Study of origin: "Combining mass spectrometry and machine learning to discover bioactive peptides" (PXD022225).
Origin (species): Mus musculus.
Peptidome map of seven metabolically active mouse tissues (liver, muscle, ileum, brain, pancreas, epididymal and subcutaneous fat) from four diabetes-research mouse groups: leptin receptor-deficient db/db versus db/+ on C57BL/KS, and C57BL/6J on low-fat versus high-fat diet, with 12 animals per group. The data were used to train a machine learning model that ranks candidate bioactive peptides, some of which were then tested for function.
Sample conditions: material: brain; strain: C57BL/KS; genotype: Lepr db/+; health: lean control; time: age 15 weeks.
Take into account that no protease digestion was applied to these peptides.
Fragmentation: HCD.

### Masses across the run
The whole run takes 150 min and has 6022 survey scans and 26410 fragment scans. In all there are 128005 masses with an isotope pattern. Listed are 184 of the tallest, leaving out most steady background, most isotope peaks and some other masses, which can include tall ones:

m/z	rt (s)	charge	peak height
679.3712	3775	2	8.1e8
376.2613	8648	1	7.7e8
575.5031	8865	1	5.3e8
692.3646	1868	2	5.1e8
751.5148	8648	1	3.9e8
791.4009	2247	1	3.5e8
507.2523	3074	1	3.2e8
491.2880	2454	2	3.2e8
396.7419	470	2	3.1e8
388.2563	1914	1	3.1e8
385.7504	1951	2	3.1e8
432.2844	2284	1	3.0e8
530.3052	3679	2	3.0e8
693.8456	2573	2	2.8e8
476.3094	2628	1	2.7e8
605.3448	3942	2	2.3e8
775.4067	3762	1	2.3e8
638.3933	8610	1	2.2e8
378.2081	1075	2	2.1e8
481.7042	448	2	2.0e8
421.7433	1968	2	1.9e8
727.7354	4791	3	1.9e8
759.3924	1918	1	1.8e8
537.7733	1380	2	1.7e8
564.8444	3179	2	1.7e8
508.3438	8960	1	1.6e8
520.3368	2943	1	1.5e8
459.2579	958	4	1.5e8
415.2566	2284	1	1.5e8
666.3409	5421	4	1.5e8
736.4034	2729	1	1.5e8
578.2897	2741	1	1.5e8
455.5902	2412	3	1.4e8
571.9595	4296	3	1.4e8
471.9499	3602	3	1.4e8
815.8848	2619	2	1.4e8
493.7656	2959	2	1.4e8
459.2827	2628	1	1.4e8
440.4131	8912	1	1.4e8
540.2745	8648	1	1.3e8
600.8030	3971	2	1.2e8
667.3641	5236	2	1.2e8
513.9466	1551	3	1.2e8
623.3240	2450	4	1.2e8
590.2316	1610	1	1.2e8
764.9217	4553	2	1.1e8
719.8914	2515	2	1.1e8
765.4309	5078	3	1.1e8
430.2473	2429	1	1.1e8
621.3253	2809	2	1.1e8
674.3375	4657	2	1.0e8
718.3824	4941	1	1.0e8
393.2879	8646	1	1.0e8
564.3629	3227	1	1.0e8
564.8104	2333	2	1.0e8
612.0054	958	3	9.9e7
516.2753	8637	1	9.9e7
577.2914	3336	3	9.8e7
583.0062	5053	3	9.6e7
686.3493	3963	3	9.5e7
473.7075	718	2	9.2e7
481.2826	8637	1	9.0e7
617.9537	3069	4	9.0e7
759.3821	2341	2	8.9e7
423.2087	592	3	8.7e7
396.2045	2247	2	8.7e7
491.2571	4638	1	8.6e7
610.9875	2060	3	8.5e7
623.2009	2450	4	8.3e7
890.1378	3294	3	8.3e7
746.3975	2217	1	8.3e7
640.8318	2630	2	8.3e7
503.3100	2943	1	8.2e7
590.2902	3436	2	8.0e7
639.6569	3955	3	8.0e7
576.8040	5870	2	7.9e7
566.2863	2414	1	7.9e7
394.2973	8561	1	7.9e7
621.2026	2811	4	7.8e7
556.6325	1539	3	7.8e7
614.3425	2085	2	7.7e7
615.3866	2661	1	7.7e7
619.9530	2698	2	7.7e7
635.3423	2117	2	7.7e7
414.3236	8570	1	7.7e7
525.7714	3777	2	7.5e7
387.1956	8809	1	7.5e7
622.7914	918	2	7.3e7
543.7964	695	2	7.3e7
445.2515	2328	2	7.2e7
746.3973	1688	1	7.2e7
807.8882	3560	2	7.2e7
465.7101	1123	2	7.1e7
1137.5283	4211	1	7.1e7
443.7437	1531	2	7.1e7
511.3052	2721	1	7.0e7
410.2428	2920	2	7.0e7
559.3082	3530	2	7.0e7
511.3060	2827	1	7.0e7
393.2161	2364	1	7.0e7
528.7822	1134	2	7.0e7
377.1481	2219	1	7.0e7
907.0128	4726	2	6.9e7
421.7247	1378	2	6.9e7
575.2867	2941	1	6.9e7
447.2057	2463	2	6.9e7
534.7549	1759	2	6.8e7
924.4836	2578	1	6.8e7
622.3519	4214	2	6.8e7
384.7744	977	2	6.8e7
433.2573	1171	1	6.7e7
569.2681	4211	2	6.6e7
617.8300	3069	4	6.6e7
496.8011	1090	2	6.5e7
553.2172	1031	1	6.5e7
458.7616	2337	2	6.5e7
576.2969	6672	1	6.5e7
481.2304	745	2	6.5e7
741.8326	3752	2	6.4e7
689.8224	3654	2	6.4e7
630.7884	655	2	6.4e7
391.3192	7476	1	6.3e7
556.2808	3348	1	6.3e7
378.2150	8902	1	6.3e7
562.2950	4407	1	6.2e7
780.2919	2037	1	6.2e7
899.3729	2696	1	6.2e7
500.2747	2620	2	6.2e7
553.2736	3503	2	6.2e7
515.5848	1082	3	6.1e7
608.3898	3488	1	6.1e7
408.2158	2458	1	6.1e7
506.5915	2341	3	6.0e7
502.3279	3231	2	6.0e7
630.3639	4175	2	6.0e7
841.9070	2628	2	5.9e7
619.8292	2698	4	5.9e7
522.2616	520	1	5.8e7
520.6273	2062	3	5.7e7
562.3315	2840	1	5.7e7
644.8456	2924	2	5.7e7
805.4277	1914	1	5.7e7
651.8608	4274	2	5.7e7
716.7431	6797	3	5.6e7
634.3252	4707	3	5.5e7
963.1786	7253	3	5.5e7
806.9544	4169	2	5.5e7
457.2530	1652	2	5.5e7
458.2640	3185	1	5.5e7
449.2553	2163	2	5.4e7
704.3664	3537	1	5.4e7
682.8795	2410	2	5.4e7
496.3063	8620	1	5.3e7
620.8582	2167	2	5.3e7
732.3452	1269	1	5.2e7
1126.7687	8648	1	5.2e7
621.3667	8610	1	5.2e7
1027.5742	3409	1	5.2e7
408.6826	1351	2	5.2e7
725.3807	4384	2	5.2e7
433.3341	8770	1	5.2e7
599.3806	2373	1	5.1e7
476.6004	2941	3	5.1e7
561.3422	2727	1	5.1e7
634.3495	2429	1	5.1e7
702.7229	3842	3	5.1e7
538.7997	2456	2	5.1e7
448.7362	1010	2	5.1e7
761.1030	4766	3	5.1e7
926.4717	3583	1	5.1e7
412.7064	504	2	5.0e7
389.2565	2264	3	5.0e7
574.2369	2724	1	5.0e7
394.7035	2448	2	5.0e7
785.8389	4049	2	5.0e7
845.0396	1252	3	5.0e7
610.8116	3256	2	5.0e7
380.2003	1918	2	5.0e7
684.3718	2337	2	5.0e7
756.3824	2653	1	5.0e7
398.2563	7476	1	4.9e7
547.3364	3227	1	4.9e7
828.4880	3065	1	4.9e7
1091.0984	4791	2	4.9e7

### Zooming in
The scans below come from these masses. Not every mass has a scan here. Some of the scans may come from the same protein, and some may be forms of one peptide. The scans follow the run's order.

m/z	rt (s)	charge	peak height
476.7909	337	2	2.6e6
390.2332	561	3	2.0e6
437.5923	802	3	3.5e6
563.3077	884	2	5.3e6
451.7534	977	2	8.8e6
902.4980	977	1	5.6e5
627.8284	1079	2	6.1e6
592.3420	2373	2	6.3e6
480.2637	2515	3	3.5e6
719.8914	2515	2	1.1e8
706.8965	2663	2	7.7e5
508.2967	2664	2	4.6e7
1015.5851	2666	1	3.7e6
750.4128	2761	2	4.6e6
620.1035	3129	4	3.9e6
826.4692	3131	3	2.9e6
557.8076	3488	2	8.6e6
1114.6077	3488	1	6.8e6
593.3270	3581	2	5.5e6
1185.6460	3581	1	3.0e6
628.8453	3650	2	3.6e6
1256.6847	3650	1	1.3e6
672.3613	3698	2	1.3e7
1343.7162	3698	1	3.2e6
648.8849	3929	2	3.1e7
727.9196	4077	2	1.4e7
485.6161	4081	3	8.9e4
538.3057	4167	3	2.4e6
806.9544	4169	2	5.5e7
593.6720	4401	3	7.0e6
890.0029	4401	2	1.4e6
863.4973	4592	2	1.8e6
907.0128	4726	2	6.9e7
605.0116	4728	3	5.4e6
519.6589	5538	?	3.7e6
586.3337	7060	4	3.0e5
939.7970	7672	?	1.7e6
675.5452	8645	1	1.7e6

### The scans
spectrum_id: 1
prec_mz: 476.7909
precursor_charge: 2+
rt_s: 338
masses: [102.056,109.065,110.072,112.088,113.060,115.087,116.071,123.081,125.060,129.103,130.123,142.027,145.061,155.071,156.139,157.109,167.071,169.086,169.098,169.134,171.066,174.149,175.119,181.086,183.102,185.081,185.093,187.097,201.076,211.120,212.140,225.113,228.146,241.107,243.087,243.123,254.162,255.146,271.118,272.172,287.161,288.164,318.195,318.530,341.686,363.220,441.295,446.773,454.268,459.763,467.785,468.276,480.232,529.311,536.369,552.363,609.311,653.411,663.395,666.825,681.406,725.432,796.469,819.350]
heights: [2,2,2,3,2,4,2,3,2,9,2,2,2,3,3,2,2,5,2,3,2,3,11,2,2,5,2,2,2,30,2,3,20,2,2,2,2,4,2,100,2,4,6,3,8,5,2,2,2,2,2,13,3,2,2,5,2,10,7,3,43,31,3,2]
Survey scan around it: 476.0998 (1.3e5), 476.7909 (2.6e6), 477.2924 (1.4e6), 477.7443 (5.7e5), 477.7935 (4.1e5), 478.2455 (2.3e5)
Rank 1: ARPVKEPR 0.99
Protein: ProSAAS (Pcsk1n, Q9QXV0)
Matched peaks:
m/z 272.172: y2
m/z 681.406: b6
m/z 725.432: y6
m/z 211.120: b2-NH3
m/z 228.146: b2
m/z 468.276: precursor-NH3++
m/z 175.119: y1
m/z 653.411: a6
m/z 663.395: b6-H2O
m/z 363.220: y6++
m/z 552.363: b5
m/z 255.146: y2-NH3
m/z 112.088: imm(R-NH3)
m/z 102.056: imm(E)
m/z 157.109: y1-H2O
m/z 467.785: precursor-H2O++
m/z 454.268: PVKE internal
m/z 254.162: y2-H2O
m/z 529.311: y4

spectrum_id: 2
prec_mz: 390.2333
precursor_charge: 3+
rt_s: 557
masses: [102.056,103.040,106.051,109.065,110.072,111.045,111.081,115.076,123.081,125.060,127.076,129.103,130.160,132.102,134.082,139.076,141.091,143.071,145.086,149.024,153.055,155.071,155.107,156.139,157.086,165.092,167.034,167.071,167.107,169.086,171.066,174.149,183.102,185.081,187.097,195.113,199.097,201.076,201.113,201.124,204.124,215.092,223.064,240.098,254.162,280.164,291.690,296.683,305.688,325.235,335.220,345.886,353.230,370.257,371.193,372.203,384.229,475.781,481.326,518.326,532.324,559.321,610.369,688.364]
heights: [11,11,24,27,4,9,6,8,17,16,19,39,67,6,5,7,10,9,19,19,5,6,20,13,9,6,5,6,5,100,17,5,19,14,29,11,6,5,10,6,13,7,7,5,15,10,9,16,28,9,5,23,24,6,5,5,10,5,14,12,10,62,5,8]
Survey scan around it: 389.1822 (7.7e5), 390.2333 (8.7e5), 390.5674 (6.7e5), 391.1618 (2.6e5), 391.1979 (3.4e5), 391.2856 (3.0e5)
Rank 1: RPVKEPRSLS 0.99
Protein: ProSAAS (Pcsk1n, Q9QXV0)
Matched peaks:
m/z 559.321: y5
m/z 305.688: b5++
m/z 106.051: y1
m/z 353.230: b3
m/z 296.683: b5-H2O++
m/z 254.162: b2
m/z 481.326: b4
m/z 102.056: imm(E)
m/z 532.324: b9++
m/z 384.229: precursor-H2O+++
m/z 280.164: y5++
m/z 325.235: a3
m/z 688.364: y6
m/z 201.124: y2-H2O
m/z 610.369: b5
m/z 335.220: b3-H2O
m/z 475.781: b8++

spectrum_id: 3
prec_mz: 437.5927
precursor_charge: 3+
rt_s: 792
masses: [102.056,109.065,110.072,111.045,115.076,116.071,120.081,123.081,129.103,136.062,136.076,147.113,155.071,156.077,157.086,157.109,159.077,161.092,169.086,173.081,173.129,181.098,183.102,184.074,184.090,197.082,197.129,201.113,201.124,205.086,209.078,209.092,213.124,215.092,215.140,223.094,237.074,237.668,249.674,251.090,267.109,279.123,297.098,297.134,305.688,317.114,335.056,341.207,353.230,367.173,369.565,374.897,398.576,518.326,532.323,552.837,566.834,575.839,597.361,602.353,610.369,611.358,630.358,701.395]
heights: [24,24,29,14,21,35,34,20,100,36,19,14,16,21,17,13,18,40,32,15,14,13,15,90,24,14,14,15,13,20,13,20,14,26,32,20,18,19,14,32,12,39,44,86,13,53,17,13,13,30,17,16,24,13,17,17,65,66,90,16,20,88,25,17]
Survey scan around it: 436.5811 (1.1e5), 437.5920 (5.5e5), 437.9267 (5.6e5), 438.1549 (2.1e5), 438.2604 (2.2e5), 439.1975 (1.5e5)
Compared with scan 2, this peptide measures about 142.08 Da heavier. Shared peaks include that scan's b3, b5, b5++ and b9++. Moved by the same mass: scan 2's y5 to 701.395 (y7 here).
Rank 1: RPVKEPRSLSAA 0.90
Protein: ProSAAS (Pcsk1n, Q9QXV0)
Matched peaks:
m/z 611.358: b11++
m/z 575.839: b10++
m/z 566.834: b10-H2O++
m/z 161.092: y2
m/z 102.056: imm(E)
m/z 610.369: b5
m/z 701.395: y7
m/z 532.323: b9++
m/z 602.353: b11-H2O++
m/z 305.688: b5++
m/z 353.230: b3

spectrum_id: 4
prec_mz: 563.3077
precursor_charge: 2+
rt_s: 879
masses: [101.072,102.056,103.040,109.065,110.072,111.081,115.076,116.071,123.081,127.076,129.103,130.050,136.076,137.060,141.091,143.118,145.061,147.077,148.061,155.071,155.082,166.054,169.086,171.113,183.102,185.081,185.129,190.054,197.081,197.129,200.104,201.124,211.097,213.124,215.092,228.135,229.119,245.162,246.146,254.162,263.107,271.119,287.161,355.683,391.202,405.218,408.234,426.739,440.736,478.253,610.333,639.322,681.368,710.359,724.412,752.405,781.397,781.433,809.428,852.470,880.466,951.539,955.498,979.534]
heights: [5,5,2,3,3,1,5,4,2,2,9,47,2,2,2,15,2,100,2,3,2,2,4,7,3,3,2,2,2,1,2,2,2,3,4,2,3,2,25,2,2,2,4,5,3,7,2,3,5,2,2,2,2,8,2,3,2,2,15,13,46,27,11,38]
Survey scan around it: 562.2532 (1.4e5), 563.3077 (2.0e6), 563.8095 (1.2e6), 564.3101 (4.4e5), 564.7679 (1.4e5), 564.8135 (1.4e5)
Rank 1: AVPRGEAAGAVQ 0.99
Protein: ProSAAS (Pcsk1n, Q9QXV0)
Matched peaks:
m/z 147.077: y1
m/z 130.050: y1-NH3
m/z 880.466: b10
m/z 979.534: b11
m/z 951.539: a11
m/z 246.146: y2
m/z 809.428: b9
m/z 143.118: a2
m/z 852.470: a10
m/z 955.498: y10
m/z 405.218: b9++
m/z 171.113: b2
m/z 440.736: b10++
m/z 101.072: imm(Q)
m/z 102.056: imm(E)
m/z 229.119: y2-NH3
m/z 752.405: b8
m/z 610.333: b6
m/z 681.368: b7
m/z 254.162: PR internal
m/z 478.253: y10++
m/z 228.135: y2-H2O
m/z 724.412: a8
m/z 781.433: a9
m/z 200.104: AAG internal
m/z 197.129: VP internal

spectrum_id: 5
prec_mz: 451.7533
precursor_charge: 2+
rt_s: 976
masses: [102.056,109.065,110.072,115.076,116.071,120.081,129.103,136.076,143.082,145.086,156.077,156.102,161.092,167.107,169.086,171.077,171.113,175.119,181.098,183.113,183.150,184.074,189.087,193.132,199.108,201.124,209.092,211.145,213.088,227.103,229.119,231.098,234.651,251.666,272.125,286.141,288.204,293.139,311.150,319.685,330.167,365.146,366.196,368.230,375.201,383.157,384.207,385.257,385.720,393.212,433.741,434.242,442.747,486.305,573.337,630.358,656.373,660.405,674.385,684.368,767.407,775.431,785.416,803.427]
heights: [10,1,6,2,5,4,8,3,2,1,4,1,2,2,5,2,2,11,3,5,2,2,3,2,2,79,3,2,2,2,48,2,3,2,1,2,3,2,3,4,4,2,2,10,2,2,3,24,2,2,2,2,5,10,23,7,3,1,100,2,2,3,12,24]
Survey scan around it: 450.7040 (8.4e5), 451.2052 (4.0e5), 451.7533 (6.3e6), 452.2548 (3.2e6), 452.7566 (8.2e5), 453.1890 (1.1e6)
Rank 1: VETSTPLR 0.99
Protein: ProSAAS (Pcsk1n, Q9QXV0)
Matched peaks:
m/z 674.385: y6
m/z 201.124: a2
m/z 229.119: b2
m/z 385.257: y3
m/z 803.427: y7
m/z 573.337: y5
m/z 785.416: y7-H2O
m/z 175.119: y1
m/z 102.056: imm(E)
m/z 486.305: y4
m/z 368.230: y3-NH3
m/z 442.747: precursor-H2O++
m/z 330.167: b3
m/z 288.204: y2
m/z 234.651: y4-H2O++
m/z 656.373: y6-H2O
m/z 189.087: TS internal
m/z 181.098: TP-H2O internal
m/z 161.092: TS-CO internal
m/z 171.077: TS-H2O internal
m/z 231.098: ET internal
m/z 211.145: PL internal
m/z 199.108: TP internal
m/z 393.212: y7-H2O++
m/z 183.150: PL-CO internal
m/z 286.141: STP internal
m/z 213.088: ET-H2O internal
m/z 171.113: TP-CO internal

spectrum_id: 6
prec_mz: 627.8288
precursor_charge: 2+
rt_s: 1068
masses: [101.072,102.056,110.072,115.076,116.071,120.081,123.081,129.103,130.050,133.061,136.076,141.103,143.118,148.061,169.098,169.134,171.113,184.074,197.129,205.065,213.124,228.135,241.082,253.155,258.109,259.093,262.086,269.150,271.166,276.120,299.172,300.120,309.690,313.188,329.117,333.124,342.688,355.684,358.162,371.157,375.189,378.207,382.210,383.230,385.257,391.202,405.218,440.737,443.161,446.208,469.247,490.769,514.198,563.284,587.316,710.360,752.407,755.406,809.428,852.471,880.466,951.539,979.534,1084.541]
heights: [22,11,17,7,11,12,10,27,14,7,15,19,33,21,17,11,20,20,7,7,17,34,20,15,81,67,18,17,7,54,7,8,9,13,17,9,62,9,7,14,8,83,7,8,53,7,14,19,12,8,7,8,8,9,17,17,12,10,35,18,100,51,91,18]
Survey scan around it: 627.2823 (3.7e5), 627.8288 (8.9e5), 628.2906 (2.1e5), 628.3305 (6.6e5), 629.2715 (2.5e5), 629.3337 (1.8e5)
Compared with scan 4, this peptide measures about 129.04 Da heavier. Recurring here: scan 4's b2, b8, b9, b9++, b10, b10++ and b11. Moved by the same mass: that scan's y1 to 276.120 (y2 here), y2 to 375.189 (y3 here), y10 to 1084.541 (y11 here).
Rank 1: AVPRGEAAGAVQE 0.99
Protein: ProSAAS (Pcsk1n, Q9QXV0)
Matched peaks:
m/z 880.466: b10
m/z 979.534: b11
m/z 258.109: y2-H2O
m/z 259.093: y2-NH3
m/z 276.120: y2
m/z 951.539: a11
m/z 809.428: b9
m/z 228.135: VQ internal
m/z 143.118: a2
m/z 101.072: imm(Q)
m/z 148.061: y1
m/z 171.113: b2
m/z 440.737: b10++
m/z 1084.541: y11
m/z 852.471: a10
m/z 405.218: b9++
m/z 130.050: y1-H2O
m/z 752.407: b8
m/z 102.056: imm(E)
m/z 169.134: VP-CO internal
m/z 375.189: y3
m/z 299.172: AVQ internal
m/z 197.129: VP internal
m/z 358.162: y3-NH3

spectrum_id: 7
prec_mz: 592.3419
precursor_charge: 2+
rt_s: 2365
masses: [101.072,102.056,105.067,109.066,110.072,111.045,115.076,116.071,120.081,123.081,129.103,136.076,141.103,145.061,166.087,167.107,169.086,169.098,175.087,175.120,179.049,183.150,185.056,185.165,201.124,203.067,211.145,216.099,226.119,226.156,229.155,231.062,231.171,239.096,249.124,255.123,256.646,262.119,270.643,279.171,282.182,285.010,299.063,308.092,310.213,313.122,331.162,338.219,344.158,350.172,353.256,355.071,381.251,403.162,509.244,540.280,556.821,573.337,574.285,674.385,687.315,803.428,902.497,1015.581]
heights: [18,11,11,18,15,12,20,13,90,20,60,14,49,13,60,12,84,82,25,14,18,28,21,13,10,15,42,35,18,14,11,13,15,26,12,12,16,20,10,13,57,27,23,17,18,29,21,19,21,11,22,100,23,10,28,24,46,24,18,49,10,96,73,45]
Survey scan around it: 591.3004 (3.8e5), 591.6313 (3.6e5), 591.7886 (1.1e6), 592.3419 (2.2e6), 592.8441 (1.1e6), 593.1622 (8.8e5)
Relative to scan 5, this peptide measures about 281.18 Da heavier. Recurring here: scan 5's y1, y5, y6 and y7.
Rank 1: APLVETSTPLR 0.99
Protein: ProSAAS (Pcsk1n, Q9QXV0)
Matched peaks:
m/z 803.428: y7
m/z 169.098: b2
m/z 902.497: y8
m/z 282.182: b3
m/z 674.385: y6
m/z 141.103: a2
m/z 556.821: y10++
m/z 1015.581: y9
m/z 573.337: y5
m/z 381.251: b4
m/z 353.256: a4
m/z 310.213: PLV internal
m/z 175.120: y1
m/z 102.056: imm(E)

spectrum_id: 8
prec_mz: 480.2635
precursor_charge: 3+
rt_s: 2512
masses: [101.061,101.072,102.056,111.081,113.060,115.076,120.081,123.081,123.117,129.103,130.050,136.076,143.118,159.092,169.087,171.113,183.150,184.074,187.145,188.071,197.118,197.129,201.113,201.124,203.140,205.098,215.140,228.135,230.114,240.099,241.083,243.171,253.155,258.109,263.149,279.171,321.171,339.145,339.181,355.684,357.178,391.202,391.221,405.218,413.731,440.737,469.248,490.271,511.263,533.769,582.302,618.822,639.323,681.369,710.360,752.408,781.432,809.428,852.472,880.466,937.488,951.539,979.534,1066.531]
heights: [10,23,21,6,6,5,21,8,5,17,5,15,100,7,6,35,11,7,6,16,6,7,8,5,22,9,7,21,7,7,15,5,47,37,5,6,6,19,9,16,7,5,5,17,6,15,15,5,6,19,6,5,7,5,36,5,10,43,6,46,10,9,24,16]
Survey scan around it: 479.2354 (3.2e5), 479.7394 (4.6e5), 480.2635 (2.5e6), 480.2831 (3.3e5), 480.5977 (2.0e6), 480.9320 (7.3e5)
Relative to scan 6, the neutral mass is about 184.13 Da heavier. Recurring here: that scan's b2, b8, b9, b9++, b10, b10++ and b11.
Rank 1: AVPRGEAAGAVQELA 0.99
Protein: ProSAAS (Pcsk1n, Q9QXV0)
Matched peaks:
m/z 143.118: a2
m/z 880.466: b10
m/z 809.428: b9
m/z 258.109: GEA internal
m/z 171.113: b2
m/z 979.534: b11
m/z 101.072: imm(Q)
m/z 203.140: y2
m/z 228.135: GAV internal
m/z 102.056: imm(E)
m/z 405.218: b9++
m/z 440.737: b10++
m/z 781.432: a9
m/z 951.539: a11
m/z 240.099: GEA-H2O internal
m/z 357.178: VQE internal
m/z 852.472: a10
m/z 582.302: PRGEAA internal
m/z 511.263: PRGEA internal
m/z 752.408: b8
m/z 618.822: b13++
m/z 681.369: b7
m/z 490.271: b11++

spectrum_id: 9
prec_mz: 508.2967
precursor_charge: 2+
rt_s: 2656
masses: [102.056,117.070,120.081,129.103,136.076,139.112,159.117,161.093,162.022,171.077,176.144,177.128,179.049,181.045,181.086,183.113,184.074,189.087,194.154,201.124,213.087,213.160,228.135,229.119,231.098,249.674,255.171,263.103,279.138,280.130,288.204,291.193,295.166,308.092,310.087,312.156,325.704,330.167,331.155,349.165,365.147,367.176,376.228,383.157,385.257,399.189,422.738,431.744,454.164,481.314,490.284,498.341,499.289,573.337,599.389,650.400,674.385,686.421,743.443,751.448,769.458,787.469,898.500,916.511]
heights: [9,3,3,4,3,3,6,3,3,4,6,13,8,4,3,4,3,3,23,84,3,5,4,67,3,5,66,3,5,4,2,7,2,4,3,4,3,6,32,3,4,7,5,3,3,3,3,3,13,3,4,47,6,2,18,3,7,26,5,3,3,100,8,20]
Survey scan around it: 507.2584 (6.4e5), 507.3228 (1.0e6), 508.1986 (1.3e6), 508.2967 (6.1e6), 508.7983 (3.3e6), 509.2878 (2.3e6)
Compared with scan 5, the neutral mass is about 113.09 Da heavier. Recurring here: scan 5's b2 and b3. Moved by the same mass: scan 5's y1 to 288.204 (y2 here), y3 to 498.341 (y4 here), y4 to 599.389 (y5 here), y5 to 686.421 (y6 here), y6 to 787.469 (y7 here).
Rank 1: VETSTPLRL 0.99
Protein: ProSAAS (Pcsk1n, Q9QXV0)
Matched peaks:
m/z 787.469: y7
m/z 201.124: a2
m/z 229.119: b2
m/z 498.341: y4
m/z 686.421: y6
m/z 916.511: y8
m/z 599.389: y5
m/z 102.056: imm(E)
m/z 898.500: y8-H2O
m/z 291.193: y5-H2O++
m/z 330.167: b3
m/z 499.289: precursor-H2O++
m/z 249.674: y4++
m/z 171.077: TS-H2O internal
m/z 312.156: b3-H2O
m/z 481.314: y4-NH3
m/z 161.093: TS-CO internal
m/z 769.458: y7-H2O
m/z 231.098: ET internal
m/z 189.087: TS internal
m/z 213.087: ET-H2O internal
m/z 399.189: b4-H2O
m/z 288.204: y2

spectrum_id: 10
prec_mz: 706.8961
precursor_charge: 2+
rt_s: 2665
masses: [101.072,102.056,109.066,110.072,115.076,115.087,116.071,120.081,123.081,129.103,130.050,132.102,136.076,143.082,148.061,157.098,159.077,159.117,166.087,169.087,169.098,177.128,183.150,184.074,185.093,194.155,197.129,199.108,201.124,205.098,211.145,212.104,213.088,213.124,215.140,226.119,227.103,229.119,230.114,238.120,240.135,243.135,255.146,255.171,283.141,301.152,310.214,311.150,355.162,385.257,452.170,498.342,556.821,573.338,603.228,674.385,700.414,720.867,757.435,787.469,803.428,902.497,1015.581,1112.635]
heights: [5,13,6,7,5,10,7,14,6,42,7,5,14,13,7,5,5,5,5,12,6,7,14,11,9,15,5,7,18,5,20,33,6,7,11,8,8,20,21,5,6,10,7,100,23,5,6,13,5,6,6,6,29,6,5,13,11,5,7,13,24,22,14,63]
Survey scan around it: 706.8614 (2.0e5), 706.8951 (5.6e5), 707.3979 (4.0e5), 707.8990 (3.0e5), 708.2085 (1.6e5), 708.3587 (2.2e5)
Relative to scan 7, the neutral mass is about 229.11 Da heavier. Recurring here: that scan's y5, y6, y7, y8, y9 and y10++.
Rank 1: AASAPLVETSTPLR 0.99
Protein: ProSAAS (Pcsk1n, Q9QXV0)
Matched peaks:
m/z 1112.635: y10
m/z 212.104: b3-H2O
m/z 556.821: y10++
m/z 803.428: y7
m/z 283.141: b4-H2O
m/z 902.497: y8
m/z 230.114: b3
m/z 1015.581: y9
m/z 102.056: imm(E)
m/z 143.082: b2
m/z 674.385: y6
m/z 115.087: a2
m/z 385.257: y3
m/z 573.338: y5
m/z 310.214: PLV internal
m/z 301.152: b4

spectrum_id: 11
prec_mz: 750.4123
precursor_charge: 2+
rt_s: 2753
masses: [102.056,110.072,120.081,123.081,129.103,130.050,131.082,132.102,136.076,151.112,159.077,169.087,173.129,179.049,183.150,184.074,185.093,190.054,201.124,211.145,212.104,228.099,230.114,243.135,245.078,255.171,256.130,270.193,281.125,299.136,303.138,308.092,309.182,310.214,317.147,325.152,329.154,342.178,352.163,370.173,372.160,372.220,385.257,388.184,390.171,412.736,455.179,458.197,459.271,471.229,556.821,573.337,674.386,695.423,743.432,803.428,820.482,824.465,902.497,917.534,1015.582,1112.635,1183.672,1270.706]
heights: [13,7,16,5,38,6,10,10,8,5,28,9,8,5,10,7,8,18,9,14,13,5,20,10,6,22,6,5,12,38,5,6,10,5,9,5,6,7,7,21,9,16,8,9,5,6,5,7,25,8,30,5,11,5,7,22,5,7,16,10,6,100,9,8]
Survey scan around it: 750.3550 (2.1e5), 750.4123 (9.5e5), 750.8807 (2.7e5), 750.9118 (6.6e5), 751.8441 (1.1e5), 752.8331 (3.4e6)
Compared with scan 10, the neutral mass is about 87.03 Da heavier. The peaks in common include that scan's y3, y5, y6, y7, y8, y9, y10 and y10++. Moved by the same mass: that scan's b2 to 230.114 (b3 here), b3 to 317.147 (b4 here), b4 to 388.184 (b5 here).
Rank 1: SAASAPLVETSTPLR 0.99
Protein: ProSAAS (Pcsk1n, Q9QXV0)
Matched peaks:
m/z 1112.635: y10
m/z 299.136: b4-H2O
m/z 556.821: y10++
m/z 159.077: b2
m/z 803.428: y7
m/z 370.173: b5-H2O
m/z 230.114: b3
m/z 902.497: y8
m/z 211.145: PL internal
m/z 102.056: imm(E)
m/z 212.104: b3-H2O
m/z 674.386: y6
m/z 131.082: a2
m/z 183.150: PL-CO internal
m/z 1183.672: y11
m/z 317.147: b4
m/z 388.184: b5
m/z 1270.706: y12
m/z 385.257: y3
m/z 256.130: SAP internal
m/z 1015.582: y9
m/z 310.214: PLV internal
m/z 270.193: y2-H2O
m/z 573.337: y5

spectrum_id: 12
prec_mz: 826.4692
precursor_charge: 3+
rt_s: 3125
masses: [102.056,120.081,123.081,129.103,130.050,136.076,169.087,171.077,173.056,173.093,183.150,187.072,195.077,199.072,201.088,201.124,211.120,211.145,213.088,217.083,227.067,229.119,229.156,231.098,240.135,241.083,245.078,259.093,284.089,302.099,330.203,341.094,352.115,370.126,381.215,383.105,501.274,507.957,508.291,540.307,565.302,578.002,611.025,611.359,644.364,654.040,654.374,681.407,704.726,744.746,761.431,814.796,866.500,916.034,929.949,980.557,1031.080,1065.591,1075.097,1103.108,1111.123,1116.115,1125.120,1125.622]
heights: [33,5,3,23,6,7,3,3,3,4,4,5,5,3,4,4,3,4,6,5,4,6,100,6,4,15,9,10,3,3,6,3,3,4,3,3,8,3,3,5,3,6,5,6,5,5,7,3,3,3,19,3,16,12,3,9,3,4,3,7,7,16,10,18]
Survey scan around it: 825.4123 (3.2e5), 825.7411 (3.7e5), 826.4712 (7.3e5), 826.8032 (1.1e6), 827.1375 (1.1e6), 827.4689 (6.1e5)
Rank 1: ARPVKEPRSLSAASAPLVETSTPL 0.90
Protein: ProSAAS (Pcsk1n, Q9QXV0)
Matched peaks:
m/z 229.156: y2
m/z 102.056: imm(E)
m/z 761.431: b15++
m/z 1125.622: y22++
m/z 866.500: b17++
m/z 1116.115: b22-H2O++
m/z 916.034: b18++
m/z 1125.120: b22++
m/z 980.557: b19++
m/z 330.203: y3
m/z 213.088: ET-H2O internal
m/z 611.359: b11++
m/z 231.098: ET internal
m/z 229.119: VE internal
m/z 540.307: PLVET internal
m/z 211.145: y2-H2O
m/z 201.124: SL internal
m/z 1065.591: b21-H2O++
m/z 681.407: b6
m/z 1031.080: b20++
m/z 211.120: b2-NH3

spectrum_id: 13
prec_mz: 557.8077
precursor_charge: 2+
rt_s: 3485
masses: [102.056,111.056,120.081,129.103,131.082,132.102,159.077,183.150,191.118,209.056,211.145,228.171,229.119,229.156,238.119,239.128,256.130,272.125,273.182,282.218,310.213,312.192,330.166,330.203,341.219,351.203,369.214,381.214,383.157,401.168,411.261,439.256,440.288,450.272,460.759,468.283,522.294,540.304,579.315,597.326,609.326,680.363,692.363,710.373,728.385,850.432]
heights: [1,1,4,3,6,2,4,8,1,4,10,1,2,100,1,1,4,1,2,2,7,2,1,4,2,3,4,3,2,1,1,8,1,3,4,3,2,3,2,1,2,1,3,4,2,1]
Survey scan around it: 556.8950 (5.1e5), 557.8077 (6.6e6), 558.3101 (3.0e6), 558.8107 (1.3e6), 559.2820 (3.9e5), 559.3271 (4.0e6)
Rank 1: SAPLVETSTPL 0.99
Protein: ProSAAS (Pcsk1n, Q9QXV0)
Matched peaks:
m/z 229.156: y2
m/z 211.145: y2-H2O
m/z 439.256: PLVE internal
m/z 310.213: PLV internal
m/z 131.082: a2
m/z 369.214: b4
m/z 256.130: b3
m/z 330.203: y3
m/z 159.077: b2
m/z 351.203: b4-H2O
m/z 540.304: PLVET internal
m/z 450.272: b5-H2O
m/z 468.283: b5
m/z 312.192: y3-H2O
m/z 341.219: a4
m/z 229.119: VE internal
m/z 579.315: b6-H2O
m/z 132.102: y1
m/z 728.385: y7-H2O
m/z 238.119: b3-H2O
m/z 680.363: b7-H2O
m/z 597.326: b6
m/z 440.288: a5
m/z 102.056: imm(E)
m/z 330.166: VET internal

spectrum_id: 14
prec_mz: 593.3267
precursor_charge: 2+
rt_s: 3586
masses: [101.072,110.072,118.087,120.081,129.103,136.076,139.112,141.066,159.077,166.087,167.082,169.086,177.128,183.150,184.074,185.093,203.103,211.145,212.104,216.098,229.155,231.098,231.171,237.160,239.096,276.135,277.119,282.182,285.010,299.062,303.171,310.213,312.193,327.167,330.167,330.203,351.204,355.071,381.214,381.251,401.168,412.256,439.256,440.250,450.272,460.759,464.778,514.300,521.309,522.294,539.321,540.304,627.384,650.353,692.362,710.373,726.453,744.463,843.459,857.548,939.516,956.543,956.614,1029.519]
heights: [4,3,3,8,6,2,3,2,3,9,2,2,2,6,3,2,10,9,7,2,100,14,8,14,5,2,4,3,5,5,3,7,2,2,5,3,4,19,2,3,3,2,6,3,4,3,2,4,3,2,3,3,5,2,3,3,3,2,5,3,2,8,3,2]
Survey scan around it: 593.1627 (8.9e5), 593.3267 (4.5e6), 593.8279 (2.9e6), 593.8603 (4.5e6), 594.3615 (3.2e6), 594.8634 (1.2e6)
Against scan 13, the neutral mass is about 71.04 Da heavier. Recurring here: that scan's y2 and y3. Moved by the same mass: scan 13's b3 to 327.167 (b4 here), b4 to 440.250 (b5 here), b5 to 539.321 (b6 here).
Rank 1: ASAPLVETSTPL 0.99
Protein: ProSAAS (Pcsk1n, Q9QXV0)
Matched peaks:
m/z 229.155: y2
m/z 211.145: y2-H2O
m/z 212.104: b3-H2O
m/z 310.213: PLV internal
m/z 439.256: PLVE internal
m/z 330.167: VET internal
m/z 330.203: y3
m/z 521.309: b6-H2O
m/z 539.321: b6
m/z 540.304: PLVET internal
m/z 381.251: APLV internal
m/z 282.182: APL internal
m/z 159.077: b2
m/z 440.250: b5
m/z 412.256: a5
m/z 141.066: b2-H2O
m/z 312.193: y3-H2O
m/z 650.353: b7-H2O
m/z 327.167: b4

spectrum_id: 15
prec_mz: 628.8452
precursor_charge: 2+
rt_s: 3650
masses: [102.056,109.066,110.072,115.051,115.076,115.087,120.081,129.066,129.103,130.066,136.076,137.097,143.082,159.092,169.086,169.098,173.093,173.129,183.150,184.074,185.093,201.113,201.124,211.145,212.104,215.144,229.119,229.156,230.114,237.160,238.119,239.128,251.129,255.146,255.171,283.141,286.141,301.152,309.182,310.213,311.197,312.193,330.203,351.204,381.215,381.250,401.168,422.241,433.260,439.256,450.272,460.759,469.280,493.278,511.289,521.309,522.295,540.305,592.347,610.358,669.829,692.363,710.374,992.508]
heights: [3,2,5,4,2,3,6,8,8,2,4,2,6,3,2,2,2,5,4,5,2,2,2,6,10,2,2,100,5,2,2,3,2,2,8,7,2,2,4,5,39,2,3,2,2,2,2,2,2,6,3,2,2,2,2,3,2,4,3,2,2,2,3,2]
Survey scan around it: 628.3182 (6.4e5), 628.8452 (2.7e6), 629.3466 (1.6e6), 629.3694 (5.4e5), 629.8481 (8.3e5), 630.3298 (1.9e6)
Compared with scan 14, this peptide measures about 71.04 Da heavier. Shared peaks include that scan's y2 and y3. Shifted by that mass: scan 14's b2 to 230.114 (b3 here), b5 to 511.289 (b6 here), b6 to 610.358 (b7 here).
Rank 1: AASAPLVETSTPL 0.99
Protein: ProSAAS (Pcsk1n, Q9QXV0)
Matched peaks:
m/z 229.156: y2
m/z 212.104: b3-H2O
m/z 283.141: b4-H2O
m/z 439.256: PLVE internal
m/z 143.082: b2
m/z 211.145: y2-H2O
m/z 230.114: b3
m/z 310.213: PLV internal
m/z 540.305: PLVET internal
m/z 330.203: y3
m/z 592.347: b7-H2O
m/z 115.087: a2
m/z 102.056: imm(E)
m/z 201.124: VE-CO internal
m/z 610.358: b7
m/z 301.152: b4
m/z 229.119: VE internal
m/z 312.193: y3-H2O
m/z 169.098: AP internal
m/z 286.141: STP internal
m/z 381.250: APLV internal
m/z 493.278: b6-H2O
m/z 511.289: b6

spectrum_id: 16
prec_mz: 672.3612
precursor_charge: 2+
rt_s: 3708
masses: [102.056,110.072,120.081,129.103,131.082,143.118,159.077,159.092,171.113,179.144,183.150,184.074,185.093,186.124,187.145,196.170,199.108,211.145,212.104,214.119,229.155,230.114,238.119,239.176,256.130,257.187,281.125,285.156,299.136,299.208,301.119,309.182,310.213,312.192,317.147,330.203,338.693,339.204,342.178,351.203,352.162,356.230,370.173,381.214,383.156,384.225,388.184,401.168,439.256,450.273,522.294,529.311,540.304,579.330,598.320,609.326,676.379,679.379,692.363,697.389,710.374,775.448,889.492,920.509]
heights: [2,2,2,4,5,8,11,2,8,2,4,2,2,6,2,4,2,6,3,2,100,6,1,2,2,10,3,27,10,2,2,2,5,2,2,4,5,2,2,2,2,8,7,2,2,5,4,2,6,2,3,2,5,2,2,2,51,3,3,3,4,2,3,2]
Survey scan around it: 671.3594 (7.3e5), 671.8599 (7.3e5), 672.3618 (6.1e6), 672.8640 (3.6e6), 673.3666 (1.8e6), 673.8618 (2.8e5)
Against scan 15, the neutral mass is about 87.03 Da heavier. Recurring here: that scan's y2 and y3. Moved by the same mass: that scan's b2 to 230.114 (b3 here), b3 to 317.147 (b4 here), b4 to 388.184 (b5 here), b6 to 598.320 (b7 here), b7 to 697.389 (b8 here).
Rank 1: SAASAPLVETSTPL 0.99
Protein: ProSAAS (Pcsk1n, Q9QXV0)
Matched peaks:
m/z 229.155: y2
m/z 159.077: b2
m/z 299.136: b4-H2O
m/z 171.113: TP-CO internal
m/z 370.173: b5-H2O
m/z 230.114: b3
m/z 439.256: PLVE internal
m/z 211.145: y2-H2O
m/z 310.213: PLV internal
m/z 540.304: PLVET internal
m/z 131.082: a2
m/z 388.184: b5
m/z 330.203: y3
m/z 679.379: b8-H2O
m/z 212.104: b3-H2O
m/z 697.389: b8
m/z 317.147: b4
m/z 256.130: SAP internal
m/z 102.056: imm(E)
m/z 199.108: TP internal
m/z 312.192: y3-H2O
m/z 598.320: b7
m/z 238.119: SAP-H2O internal

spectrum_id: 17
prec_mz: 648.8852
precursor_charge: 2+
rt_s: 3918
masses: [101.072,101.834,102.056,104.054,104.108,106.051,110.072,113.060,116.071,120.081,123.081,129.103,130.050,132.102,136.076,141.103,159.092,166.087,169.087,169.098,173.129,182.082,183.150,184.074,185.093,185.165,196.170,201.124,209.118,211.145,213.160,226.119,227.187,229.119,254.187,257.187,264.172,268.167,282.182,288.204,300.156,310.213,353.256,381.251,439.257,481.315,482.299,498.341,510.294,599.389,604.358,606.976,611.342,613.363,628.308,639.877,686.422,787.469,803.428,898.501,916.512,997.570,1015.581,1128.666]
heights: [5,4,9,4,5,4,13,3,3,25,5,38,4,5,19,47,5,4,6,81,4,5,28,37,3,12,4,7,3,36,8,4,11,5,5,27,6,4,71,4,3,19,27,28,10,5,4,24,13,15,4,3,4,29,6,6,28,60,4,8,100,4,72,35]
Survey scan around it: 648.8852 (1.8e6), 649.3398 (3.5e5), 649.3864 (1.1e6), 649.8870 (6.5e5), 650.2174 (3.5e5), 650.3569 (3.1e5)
Against scan 7, the neutral mass is about 113.09 Da heavier. Shared peaks include that scan's b2, b3 and b4. Shifted by that mass: that scan's y1 to 288.204 (y2 here), y5 to 686.422 (y6 here), y6 to 787.469 (y7 here), y7 to 916.512 (y8 here), y8 to 1015.581 (y9 here).
Rank 1: APLVETSTPLRL 0.99
Protein: ProSAAS (Pcsk1n, Q9QXV0)
Matched peaks:
m/z 916.512: y8
m/z 169.098: b2
m/z 1015.581: y9
m/z 282.182: b3
m/z 787.469: y7
m/z 141.103: a2
m/z 211.145: PL internal
m/z 1128.666: y10
m/z 613.363: y11++
m/z 686.422: y6
m/z 381.251: b4
m/z 183.150: PL-CO internal
m/z 353.256: a4
m/z 498.341: y4
m/z 310.213: PLV internal
m/z 599.389: y5
m/z 510.294: b5
m/z 185.165: LV-CO internal
m/z 439.257: PLVE internal
m/z 102.056: imm(E)
m/z 898.501: y8-H2O
m/z 213.160: LV internal
m/z 201.124: VE-CO internal
m/z 639.877: precursor-H2O++
m/z 264.172: b3-H2O
m/z 229.119: VE internal
m/z 132.102: y1
m/z 481.315: y4-NH3
m/z 254.187: a3
m/z 482.299: a5
m/z 604.358: y11-H2O++
m/z 611.342: b6
m/z 288.204: y2
m/z 997.570: y9-H2O

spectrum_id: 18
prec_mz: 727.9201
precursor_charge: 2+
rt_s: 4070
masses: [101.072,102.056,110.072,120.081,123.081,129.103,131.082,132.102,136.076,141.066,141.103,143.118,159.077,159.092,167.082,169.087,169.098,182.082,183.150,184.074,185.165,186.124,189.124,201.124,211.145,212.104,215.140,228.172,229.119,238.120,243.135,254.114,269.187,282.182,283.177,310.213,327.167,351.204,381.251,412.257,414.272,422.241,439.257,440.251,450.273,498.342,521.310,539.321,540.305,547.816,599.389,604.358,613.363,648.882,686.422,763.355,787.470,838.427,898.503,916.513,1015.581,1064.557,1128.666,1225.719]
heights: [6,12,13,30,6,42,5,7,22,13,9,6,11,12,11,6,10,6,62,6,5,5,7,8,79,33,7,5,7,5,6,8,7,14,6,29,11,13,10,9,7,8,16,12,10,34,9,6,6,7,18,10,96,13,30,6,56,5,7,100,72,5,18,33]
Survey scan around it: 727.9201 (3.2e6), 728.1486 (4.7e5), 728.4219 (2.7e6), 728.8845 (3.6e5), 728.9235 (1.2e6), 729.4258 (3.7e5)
Against scan 17, this peptide measures about 158.07 Da heavier. Shared peaks include scan 17's y4, y5, y6, y7, y8, y9, y10 and y11++. Moved by the same mass: that scan's b2 to 327.167 (b4 here), b3 to 440.251 (b5 here), b4 to 539.321 (b6 here).
Rank 1: ASAPLVETSTPLRL 0.99
Protein: ProSAAS (Pcsk1n, Q9QXV0)
Matched peaks:
m/z 916.513: y8
m/z 613.363: y11++
m/z 211.145: PL internal
m/z 1015.581: y9
m/z 183.150: PL-CO internal
m/z 787.470: y7
m/z 498.342: y4
m/z 212.104: b3-H2O
m/z 1225.719: y11
m/z 686.422: y6
m/z 310.213: PLV internal
m/z 599.389: y5
m/z 1128.666: y10
m/z 439.257: PLVE internal
m/z 282.182: APL internal
m/z 648.882: y12++
m/z 141.066: b2-H2O
m/z 440.251: b5
m/z 102.056: imm(E)
m/z 327.167: b4
m/z 159.077: b2
m/z 169.098: AP internal
m/z 604.358: y11-H2O++
m/z 381.251: APLV internal
m/z 412.257: a5
m/z 521.310: b6-H2O
m/z 141.103: AP-CO internal
m/z 422.241: b5-H2O
m/z 201.124: VE-CO internal
m/z 132.102: y1
m/z 898.503: y8-H2O
m/z 229.119: VE internal
m/z 539.321: b6
m/z 540.305: PLVET internal
m/z 131.082: a2
m/z 838.427: b9-H2O

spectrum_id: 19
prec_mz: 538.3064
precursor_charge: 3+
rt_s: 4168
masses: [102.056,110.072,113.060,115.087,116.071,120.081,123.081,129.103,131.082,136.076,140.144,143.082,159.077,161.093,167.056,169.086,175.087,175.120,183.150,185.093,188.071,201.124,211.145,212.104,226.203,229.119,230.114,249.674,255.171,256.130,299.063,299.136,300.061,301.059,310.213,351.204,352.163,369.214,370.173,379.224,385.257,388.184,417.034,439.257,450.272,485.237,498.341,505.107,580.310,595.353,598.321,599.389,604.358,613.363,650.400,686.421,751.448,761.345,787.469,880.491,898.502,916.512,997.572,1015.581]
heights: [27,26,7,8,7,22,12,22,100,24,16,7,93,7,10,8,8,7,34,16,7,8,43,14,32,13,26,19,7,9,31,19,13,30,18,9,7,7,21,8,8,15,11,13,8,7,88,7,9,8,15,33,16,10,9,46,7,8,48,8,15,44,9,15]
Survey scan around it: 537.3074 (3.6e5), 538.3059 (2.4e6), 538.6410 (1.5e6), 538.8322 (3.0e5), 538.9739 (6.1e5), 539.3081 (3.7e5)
Compared with scan 11, the neutral mass is about 113.09 Da heavier. The peaks in common include that scan's b2, b3 and b5. Moved by the same mass: scan 11's y3 to 498.341 (y4 here), y5 to 686.421 (y6 here), y6 to 787.469 (y7 here), y7 to 916.512 (y8 here), y8 to 1015.581 (y9 here).
Rank 1: SAASAPLVETSTPLRL 0.99
Protein: ProSAAS (Pcsk1n, Q9QXV0)
Matched peaks:
m/z 131.082: a2
m/z 159.077: b2
m/z 498.341: y4
m/z 787.469: y7
m/z 686.421: y6
m/z 916.512: y8
m/z 211.145: PL internal
m/z 183.150: PL-CO internal
m/z 599.389: y5
m/z 102.056: imm(E)
m/z 230.114: b3
m/z 370.173: b5-H2O
m/z 249.674: y4++
m/z 299.136: b4-H2O
m/z 310.213: PLV internal
m/z 604.358: y11-H2O++
m/z 388.184: b5
m/z 898.502: y8-H2O
m/z 598.321: b7
m/z 1015.581: y9
m/z 212.104: b3-H2O
m/z 229.119: VE internal
m/z 439.257: PLVE internal
m/z 613.363: y11++
m/z 580.310: b7-H2O
m/z 997.572: y9-H2O
m/z 256.130: SAP internal
m/z 201.124: VE-CO internal
m/z 115.087: AA-CO internal
m/z 143.082: AA internal
m/z 485.237: b6
m/z 369.214: SAPL internal

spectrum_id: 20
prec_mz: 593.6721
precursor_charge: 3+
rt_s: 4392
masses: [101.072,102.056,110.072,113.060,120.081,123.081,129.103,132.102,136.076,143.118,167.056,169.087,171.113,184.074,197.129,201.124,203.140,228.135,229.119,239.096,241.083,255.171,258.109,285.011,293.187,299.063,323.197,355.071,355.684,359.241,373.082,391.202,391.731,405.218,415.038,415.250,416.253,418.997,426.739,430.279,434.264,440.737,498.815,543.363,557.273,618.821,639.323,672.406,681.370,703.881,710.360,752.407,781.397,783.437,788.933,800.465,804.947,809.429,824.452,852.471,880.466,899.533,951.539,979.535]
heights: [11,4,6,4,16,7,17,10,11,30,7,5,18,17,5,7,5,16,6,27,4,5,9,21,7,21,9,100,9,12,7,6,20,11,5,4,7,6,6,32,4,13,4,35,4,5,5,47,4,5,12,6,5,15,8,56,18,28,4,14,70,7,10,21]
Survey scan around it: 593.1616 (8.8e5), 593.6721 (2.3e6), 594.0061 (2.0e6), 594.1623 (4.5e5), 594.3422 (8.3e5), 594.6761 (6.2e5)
Against scan 8, the neutral mass is about 340.23 Da heavier. The peaks in common include that scan's b7, b8, b9, b9++, b10, b10++, b11 and b13++. Moved by the same mass: that scan's y2 to 543.363 (y5 here).
Rank 1: AVPRGEAAGAVQELARAL 0.99
Protein: ProSAAS (Pcsk1n, Q9QXV0)
Matched peaks:
m/z 880.466: b10
m/z 800.465: y7
m/z 672.406: y6
m/z 543.363: y5
m/z 430.279: y4
m/z 143.118: a2
m/z 809.429: b9
m/z 979.535: b11
m/z 391.731: y7-H2O++
m/z 804.947: y16++
m/z 171.113: b2
m/z 228.135: VQ internal
m/z 783.437: y7-NH3
m/z 852.471: a10
m/z 440.737: b10++
m/z 359.241: y3
m/z 405.218: b9++
m/z 101.072: imm(Q)
m/z 951.539: a11
m/z 132.102: y1
m/z 258.109: QE internal
m/z 788.933: b16++
m/z 899.533: y8
m/z 752.407: b8
m/z 203.140: y2
m/z 618.821: b13++
m/z 197.129: VP internal
m/z 824.452: b17++
m/z 681.370: b7
m/z 102.056: imm(E)

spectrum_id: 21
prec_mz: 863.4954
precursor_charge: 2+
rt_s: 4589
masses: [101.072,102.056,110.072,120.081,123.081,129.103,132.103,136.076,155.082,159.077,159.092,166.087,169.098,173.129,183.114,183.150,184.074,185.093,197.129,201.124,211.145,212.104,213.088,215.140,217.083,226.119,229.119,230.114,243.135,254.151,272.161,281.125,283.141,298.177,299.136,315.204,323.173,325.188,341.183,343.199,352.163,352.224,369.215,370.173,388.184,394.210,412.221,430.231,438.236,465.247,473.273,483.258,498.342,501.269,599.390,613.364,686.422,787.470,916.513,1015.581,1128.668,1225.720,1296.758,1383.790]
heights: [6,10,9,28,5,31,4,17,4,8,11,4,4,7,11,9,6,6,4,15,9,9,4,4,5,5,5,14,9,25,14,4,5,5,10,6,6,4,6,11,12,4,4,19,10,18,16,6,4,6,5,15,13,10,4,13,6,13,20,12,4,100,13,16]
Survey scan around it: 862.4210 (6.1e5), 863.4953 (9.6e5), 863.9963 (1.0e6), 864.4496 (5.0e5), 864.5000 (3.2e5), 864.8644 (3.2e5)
Compared with scan 19, the neutral mass is about 113.08 Da heavier. Recurring here: scan 19's y4, y5, y6, y7, y8, y9 and y11++. Shifted by that mass: scan 19's b2 to 272.161 (b3 here), b3 to 343.199 (b4 here), b5 to 501.269 (b6 here).
Rank 1: LSAASAPLVETSTPLRL 0.99
Protein: ProSAAS (Pcsk1n, Q9QXV0)
Matched peaks:
m/z 1225.720: y11
m/z 254.151: b3-H2O
m/z 916.513: y8
m/z 1383.790: y13
m/z 412.221: b5-H2O
m/z 201.124: b2
m/z 483.258: b6-H2O
m/z 272.161: b3
m/z 230.114: SAA internal
m/z 613.364: y11++
m/z 498.342: y4
m/z 1296.758: y12
m/z 787.470: y7
m/z 1015.581: y9
m/z 183.114: b2-H2O
m/z 343.199: b4
m/z 102.056: imm(E)
m/z 501.269: b6
m/z 211.145: PL internal
m/z 212.104: SAA-H2O internal
m/z 183.150: PL-CO internal
m/z 159.077: SA internal
m/z 173.129: a2
m/z 315.204: a4
m/z 686.422: y6
m/z 430.231: b5
m/z 229.119: VE internal
m/z 473.273: a6
m/z 599.390: y5
m/z 1128.668: y10
m/z 325.188: b4-H2O
m/z 132.103: y1
m/z 169.098: AP internal
m/z 369.215: SAPL internal

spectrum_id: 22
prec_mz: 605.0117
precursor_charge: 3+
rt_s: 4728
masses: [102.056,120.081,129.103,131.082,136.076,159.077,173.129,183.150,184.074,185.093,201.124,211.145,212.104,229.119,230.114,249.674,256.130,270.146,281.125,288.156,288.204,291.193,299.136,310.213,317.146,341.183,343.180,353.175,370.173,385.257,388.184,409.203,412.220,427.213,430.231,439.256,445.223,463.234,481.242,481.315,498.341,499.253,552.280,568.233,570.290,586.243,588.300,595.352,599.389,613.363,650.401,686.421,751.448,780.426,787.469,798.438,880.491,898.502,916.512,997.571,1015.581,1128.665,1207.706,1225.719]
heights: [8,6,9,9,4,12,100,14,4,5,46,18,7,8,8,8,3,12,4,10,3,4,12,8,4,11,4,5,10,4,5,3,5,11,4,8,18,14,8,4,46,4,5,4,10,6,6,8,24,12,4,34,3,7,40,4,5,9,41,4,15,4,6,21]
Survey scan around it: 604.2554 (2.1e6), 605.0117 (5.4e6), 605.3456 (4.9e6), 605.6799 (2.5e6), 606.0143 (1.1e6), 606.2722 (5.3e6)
Relative to scan 21, this peptide measures about 87.04 Da heavier. Shared peaks include scan 21's y5, y6, y7, y8, y9, y10, y11 and y11++. Moved by the same mass: scan 21's b2 to 288.156 (b3 here), b4 to 430.231 (b5 here), b6 to 588.300 (b7 here).
Rank 1: SLSAASAPLVETSTPLRL 0.99
Protein: ProSAAS (Pcsk1n, Q9QXV0)
Matched peaks:
m/z 173.129: a2
m/z 201.124: b2
m/z 498.341: y4
m/z 916.512: y8
m/z 787.469: y7
m/z 686.421: y6
m/z 599.389: y5
m/z 1225.719: y11
m/z 211.145: PL internal
m/z 1015.581: y9
m/z 183.150: PL-CO internal
m/z 270.146: b3-H2O
m/z 159.077: SA internal
m/z 613.363: y11++
m/z 341.183: b4-H2O
m/z 288.156: b3
m/z 570.290: b7-H2O
m/z 898.502: y8-H2O
m/z 131.082: SA-CO internal
m/z 229.119: VE internal
m/z 310.213: PLV internal
m/z 102.056: imm(E)
m/z 249.674: y4++
m/z 439.256: PLVE internal
m/z 230.114: SAA internal
m/z 212.104: SAA-H2O internal
m/z 780.426: b9-H2O
m/z 1207.706: y11-H2O
m/z 588.300: b7
m/z 412.220: b5-H2O
m/z 798.438: b9
m/z 430.231: b5
m/z 1128.665: y10
m/z 317.146: SAAS internal
m/z 997.571: y9-H2O
m/z 481.315: y4-NH3
m/z 291.193: y5-H2O++
m/z 499.253: b6-H2O
m/z 288.204: y2
m/z 256.130: SAP internal

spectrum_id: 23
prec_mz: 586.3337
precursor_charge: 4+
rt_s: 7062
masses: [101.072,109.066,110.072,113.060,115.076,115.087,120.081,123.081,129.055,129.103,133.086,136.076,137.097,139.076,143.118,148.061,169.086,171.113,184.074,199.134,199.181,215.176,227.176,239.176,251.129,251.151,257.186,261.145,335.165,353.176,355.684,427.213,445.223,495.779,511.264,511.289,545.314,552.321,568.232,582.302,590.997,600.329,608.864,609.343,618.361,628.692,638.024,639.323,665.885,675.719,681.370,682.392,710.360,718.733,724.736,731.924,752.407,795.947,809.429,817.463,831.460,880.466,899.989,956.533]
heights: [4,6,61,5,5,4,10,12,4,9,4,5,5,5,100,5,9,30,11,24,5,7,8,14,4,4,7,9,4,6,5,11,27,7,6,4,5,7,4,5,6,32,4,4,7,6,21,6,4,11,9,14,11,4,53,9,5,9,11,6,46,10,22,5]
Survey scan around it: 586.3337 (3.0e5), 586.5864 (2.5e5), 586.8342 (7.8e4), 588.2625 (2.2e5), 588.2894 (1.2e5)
Against scan 20, this peptide measures about 563.31 Da heavier. Shared peaks include scan 20's b2, b7, b8, b9 and b10.
Rank 1: AVPRGEAAGAVQELARALAHLLE 0.90
Protein: ProSAAS (Pcsk1n, Q9QXV0)
Matched peaks:
m/z 143.118: a2
m/z 110.072: imm(H)
m/z 724.736: y21+++
m/z 171.113: b2
m/z 682.392: y12++
m/z 809.429: b9
m/z 880.466: b10
m/z 731.924: y13++
m/z 261.145: y2
m/z 681.370: b7
m/z 795.947: y15++
m/z 227.176: LL internal
m/z 618.361: y11++
m/z 511.264: PRGEA internal
m/z 582.302: PRGEAA internal
m/z 148.061: y1
m/z 199.181: LL-CO internal
m/z 752.407: b8
m/z 511.289: y4
m/z 101.072: imm(Q)
m/z 251.151: HL internal

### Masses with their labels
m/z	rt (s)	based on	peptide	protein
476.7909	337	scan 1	ARPVKEPR	Pcsk1n
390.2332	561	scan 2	RPVKEPRSLS	Pcsk1n
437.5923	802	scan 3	RPVKEPRSLSAA	Pcsk1n
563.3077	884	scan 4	AVPRGEAAGAVQ	Pcsk1n
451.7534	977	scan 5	VETSTPLR	Pcsk1n
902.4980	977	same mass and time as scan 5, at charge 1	VETSTPLR	Pcsk1n
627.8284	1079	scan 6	AVPRGEAAGAVQE	Pcsk1n
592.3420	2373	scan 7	APLVETSTPLR	Pcsk1n
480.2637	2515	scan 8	AVPRGEAAGAVQELA	Pcsk1n
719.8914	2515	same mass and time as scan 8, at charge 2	AVPRGEAAGAVQELA	Pcsk1n
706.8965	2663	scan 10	AASAPLVETSTPLR	Pcsk1n
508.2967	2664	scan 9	VETSTPLRL	Pcsk1n
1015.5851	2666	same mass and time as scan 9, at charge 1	VETSTPLRL	Pcsk1n
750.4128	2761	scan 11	SAASAPLVETSTPLR	Pcsk1n
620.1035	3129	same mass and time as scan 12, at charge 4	ARPVKEPRSLSAASAPLVETSTPL	Pcsk1n
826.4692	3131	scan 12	ARPVKEPRSLSAASAPLVETSTPL	Pcsk1n
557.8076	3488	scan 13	SAPLVETSTPL	Pcsk1n
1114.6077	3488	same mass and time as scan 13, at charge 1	SAPLVETSTPL	Pcsk1n
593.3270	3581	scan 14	ASAPLVETSTPL	Pcsk1n
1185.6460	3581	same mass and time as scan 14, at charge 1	ASAPLVETSTPL	Pcsk1n
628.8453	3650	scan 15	AASAPLVETSTPL	Pcsk1n
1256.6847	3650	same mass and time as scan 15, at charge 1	AASAPLVETSTPL	Pcsk1n
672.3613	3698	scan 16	SAASAPLVETSTPL	Pcsk1n
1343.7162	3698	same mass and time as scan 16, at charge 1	SAASAPLVETSTPL	Pcsk1n
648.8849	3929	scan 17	APLVETSTPLRL	Pcsk1n
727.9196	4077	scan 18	ASAPLVETSTPLRL	Pcsk1n
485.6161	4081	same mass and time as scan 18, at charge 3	ASAPLVETSTPLRL	Pcsk1n
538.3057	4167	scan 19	SAASAPLVETSTPLRL	Pcsk1n
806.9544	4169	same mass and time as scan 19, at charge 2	SAASAPLVETSTPLRL	Pcsk1n
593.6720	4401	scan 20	AVPRGEAAGAVQELARAL	Pcsk1n
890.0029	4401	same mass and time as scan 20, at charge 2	AVPRGEAAGAVQELARAL	Pcsk1n
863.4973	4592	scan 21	LSAASAPLVETSTPLRL	Pcsk1n
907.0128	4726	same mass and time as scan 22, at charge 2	SLSAASAPLVETSTPLRL	Pcsk1n
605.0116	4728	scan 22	SLSAASAPLVETSTPLRL	Pcsk1n
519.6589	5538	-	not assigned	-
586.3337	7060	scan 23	AVPRGEAAGAVQELARALAHLLE	Pcsk1n
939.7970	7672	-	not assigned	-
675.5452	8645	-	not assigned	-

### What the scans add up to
- Scans 1, 2, 3, 4, 5, 6, 7, 8, 9, 10, 11, 12, 13, 14, 15, 16, 17, 18, 19, 20, 21, 22 and 23: 23 peptides of ProSAAS (Pcsk1n, Q9QXV0). These scans cover residues 34-59 and 62-84 of its 258 residues.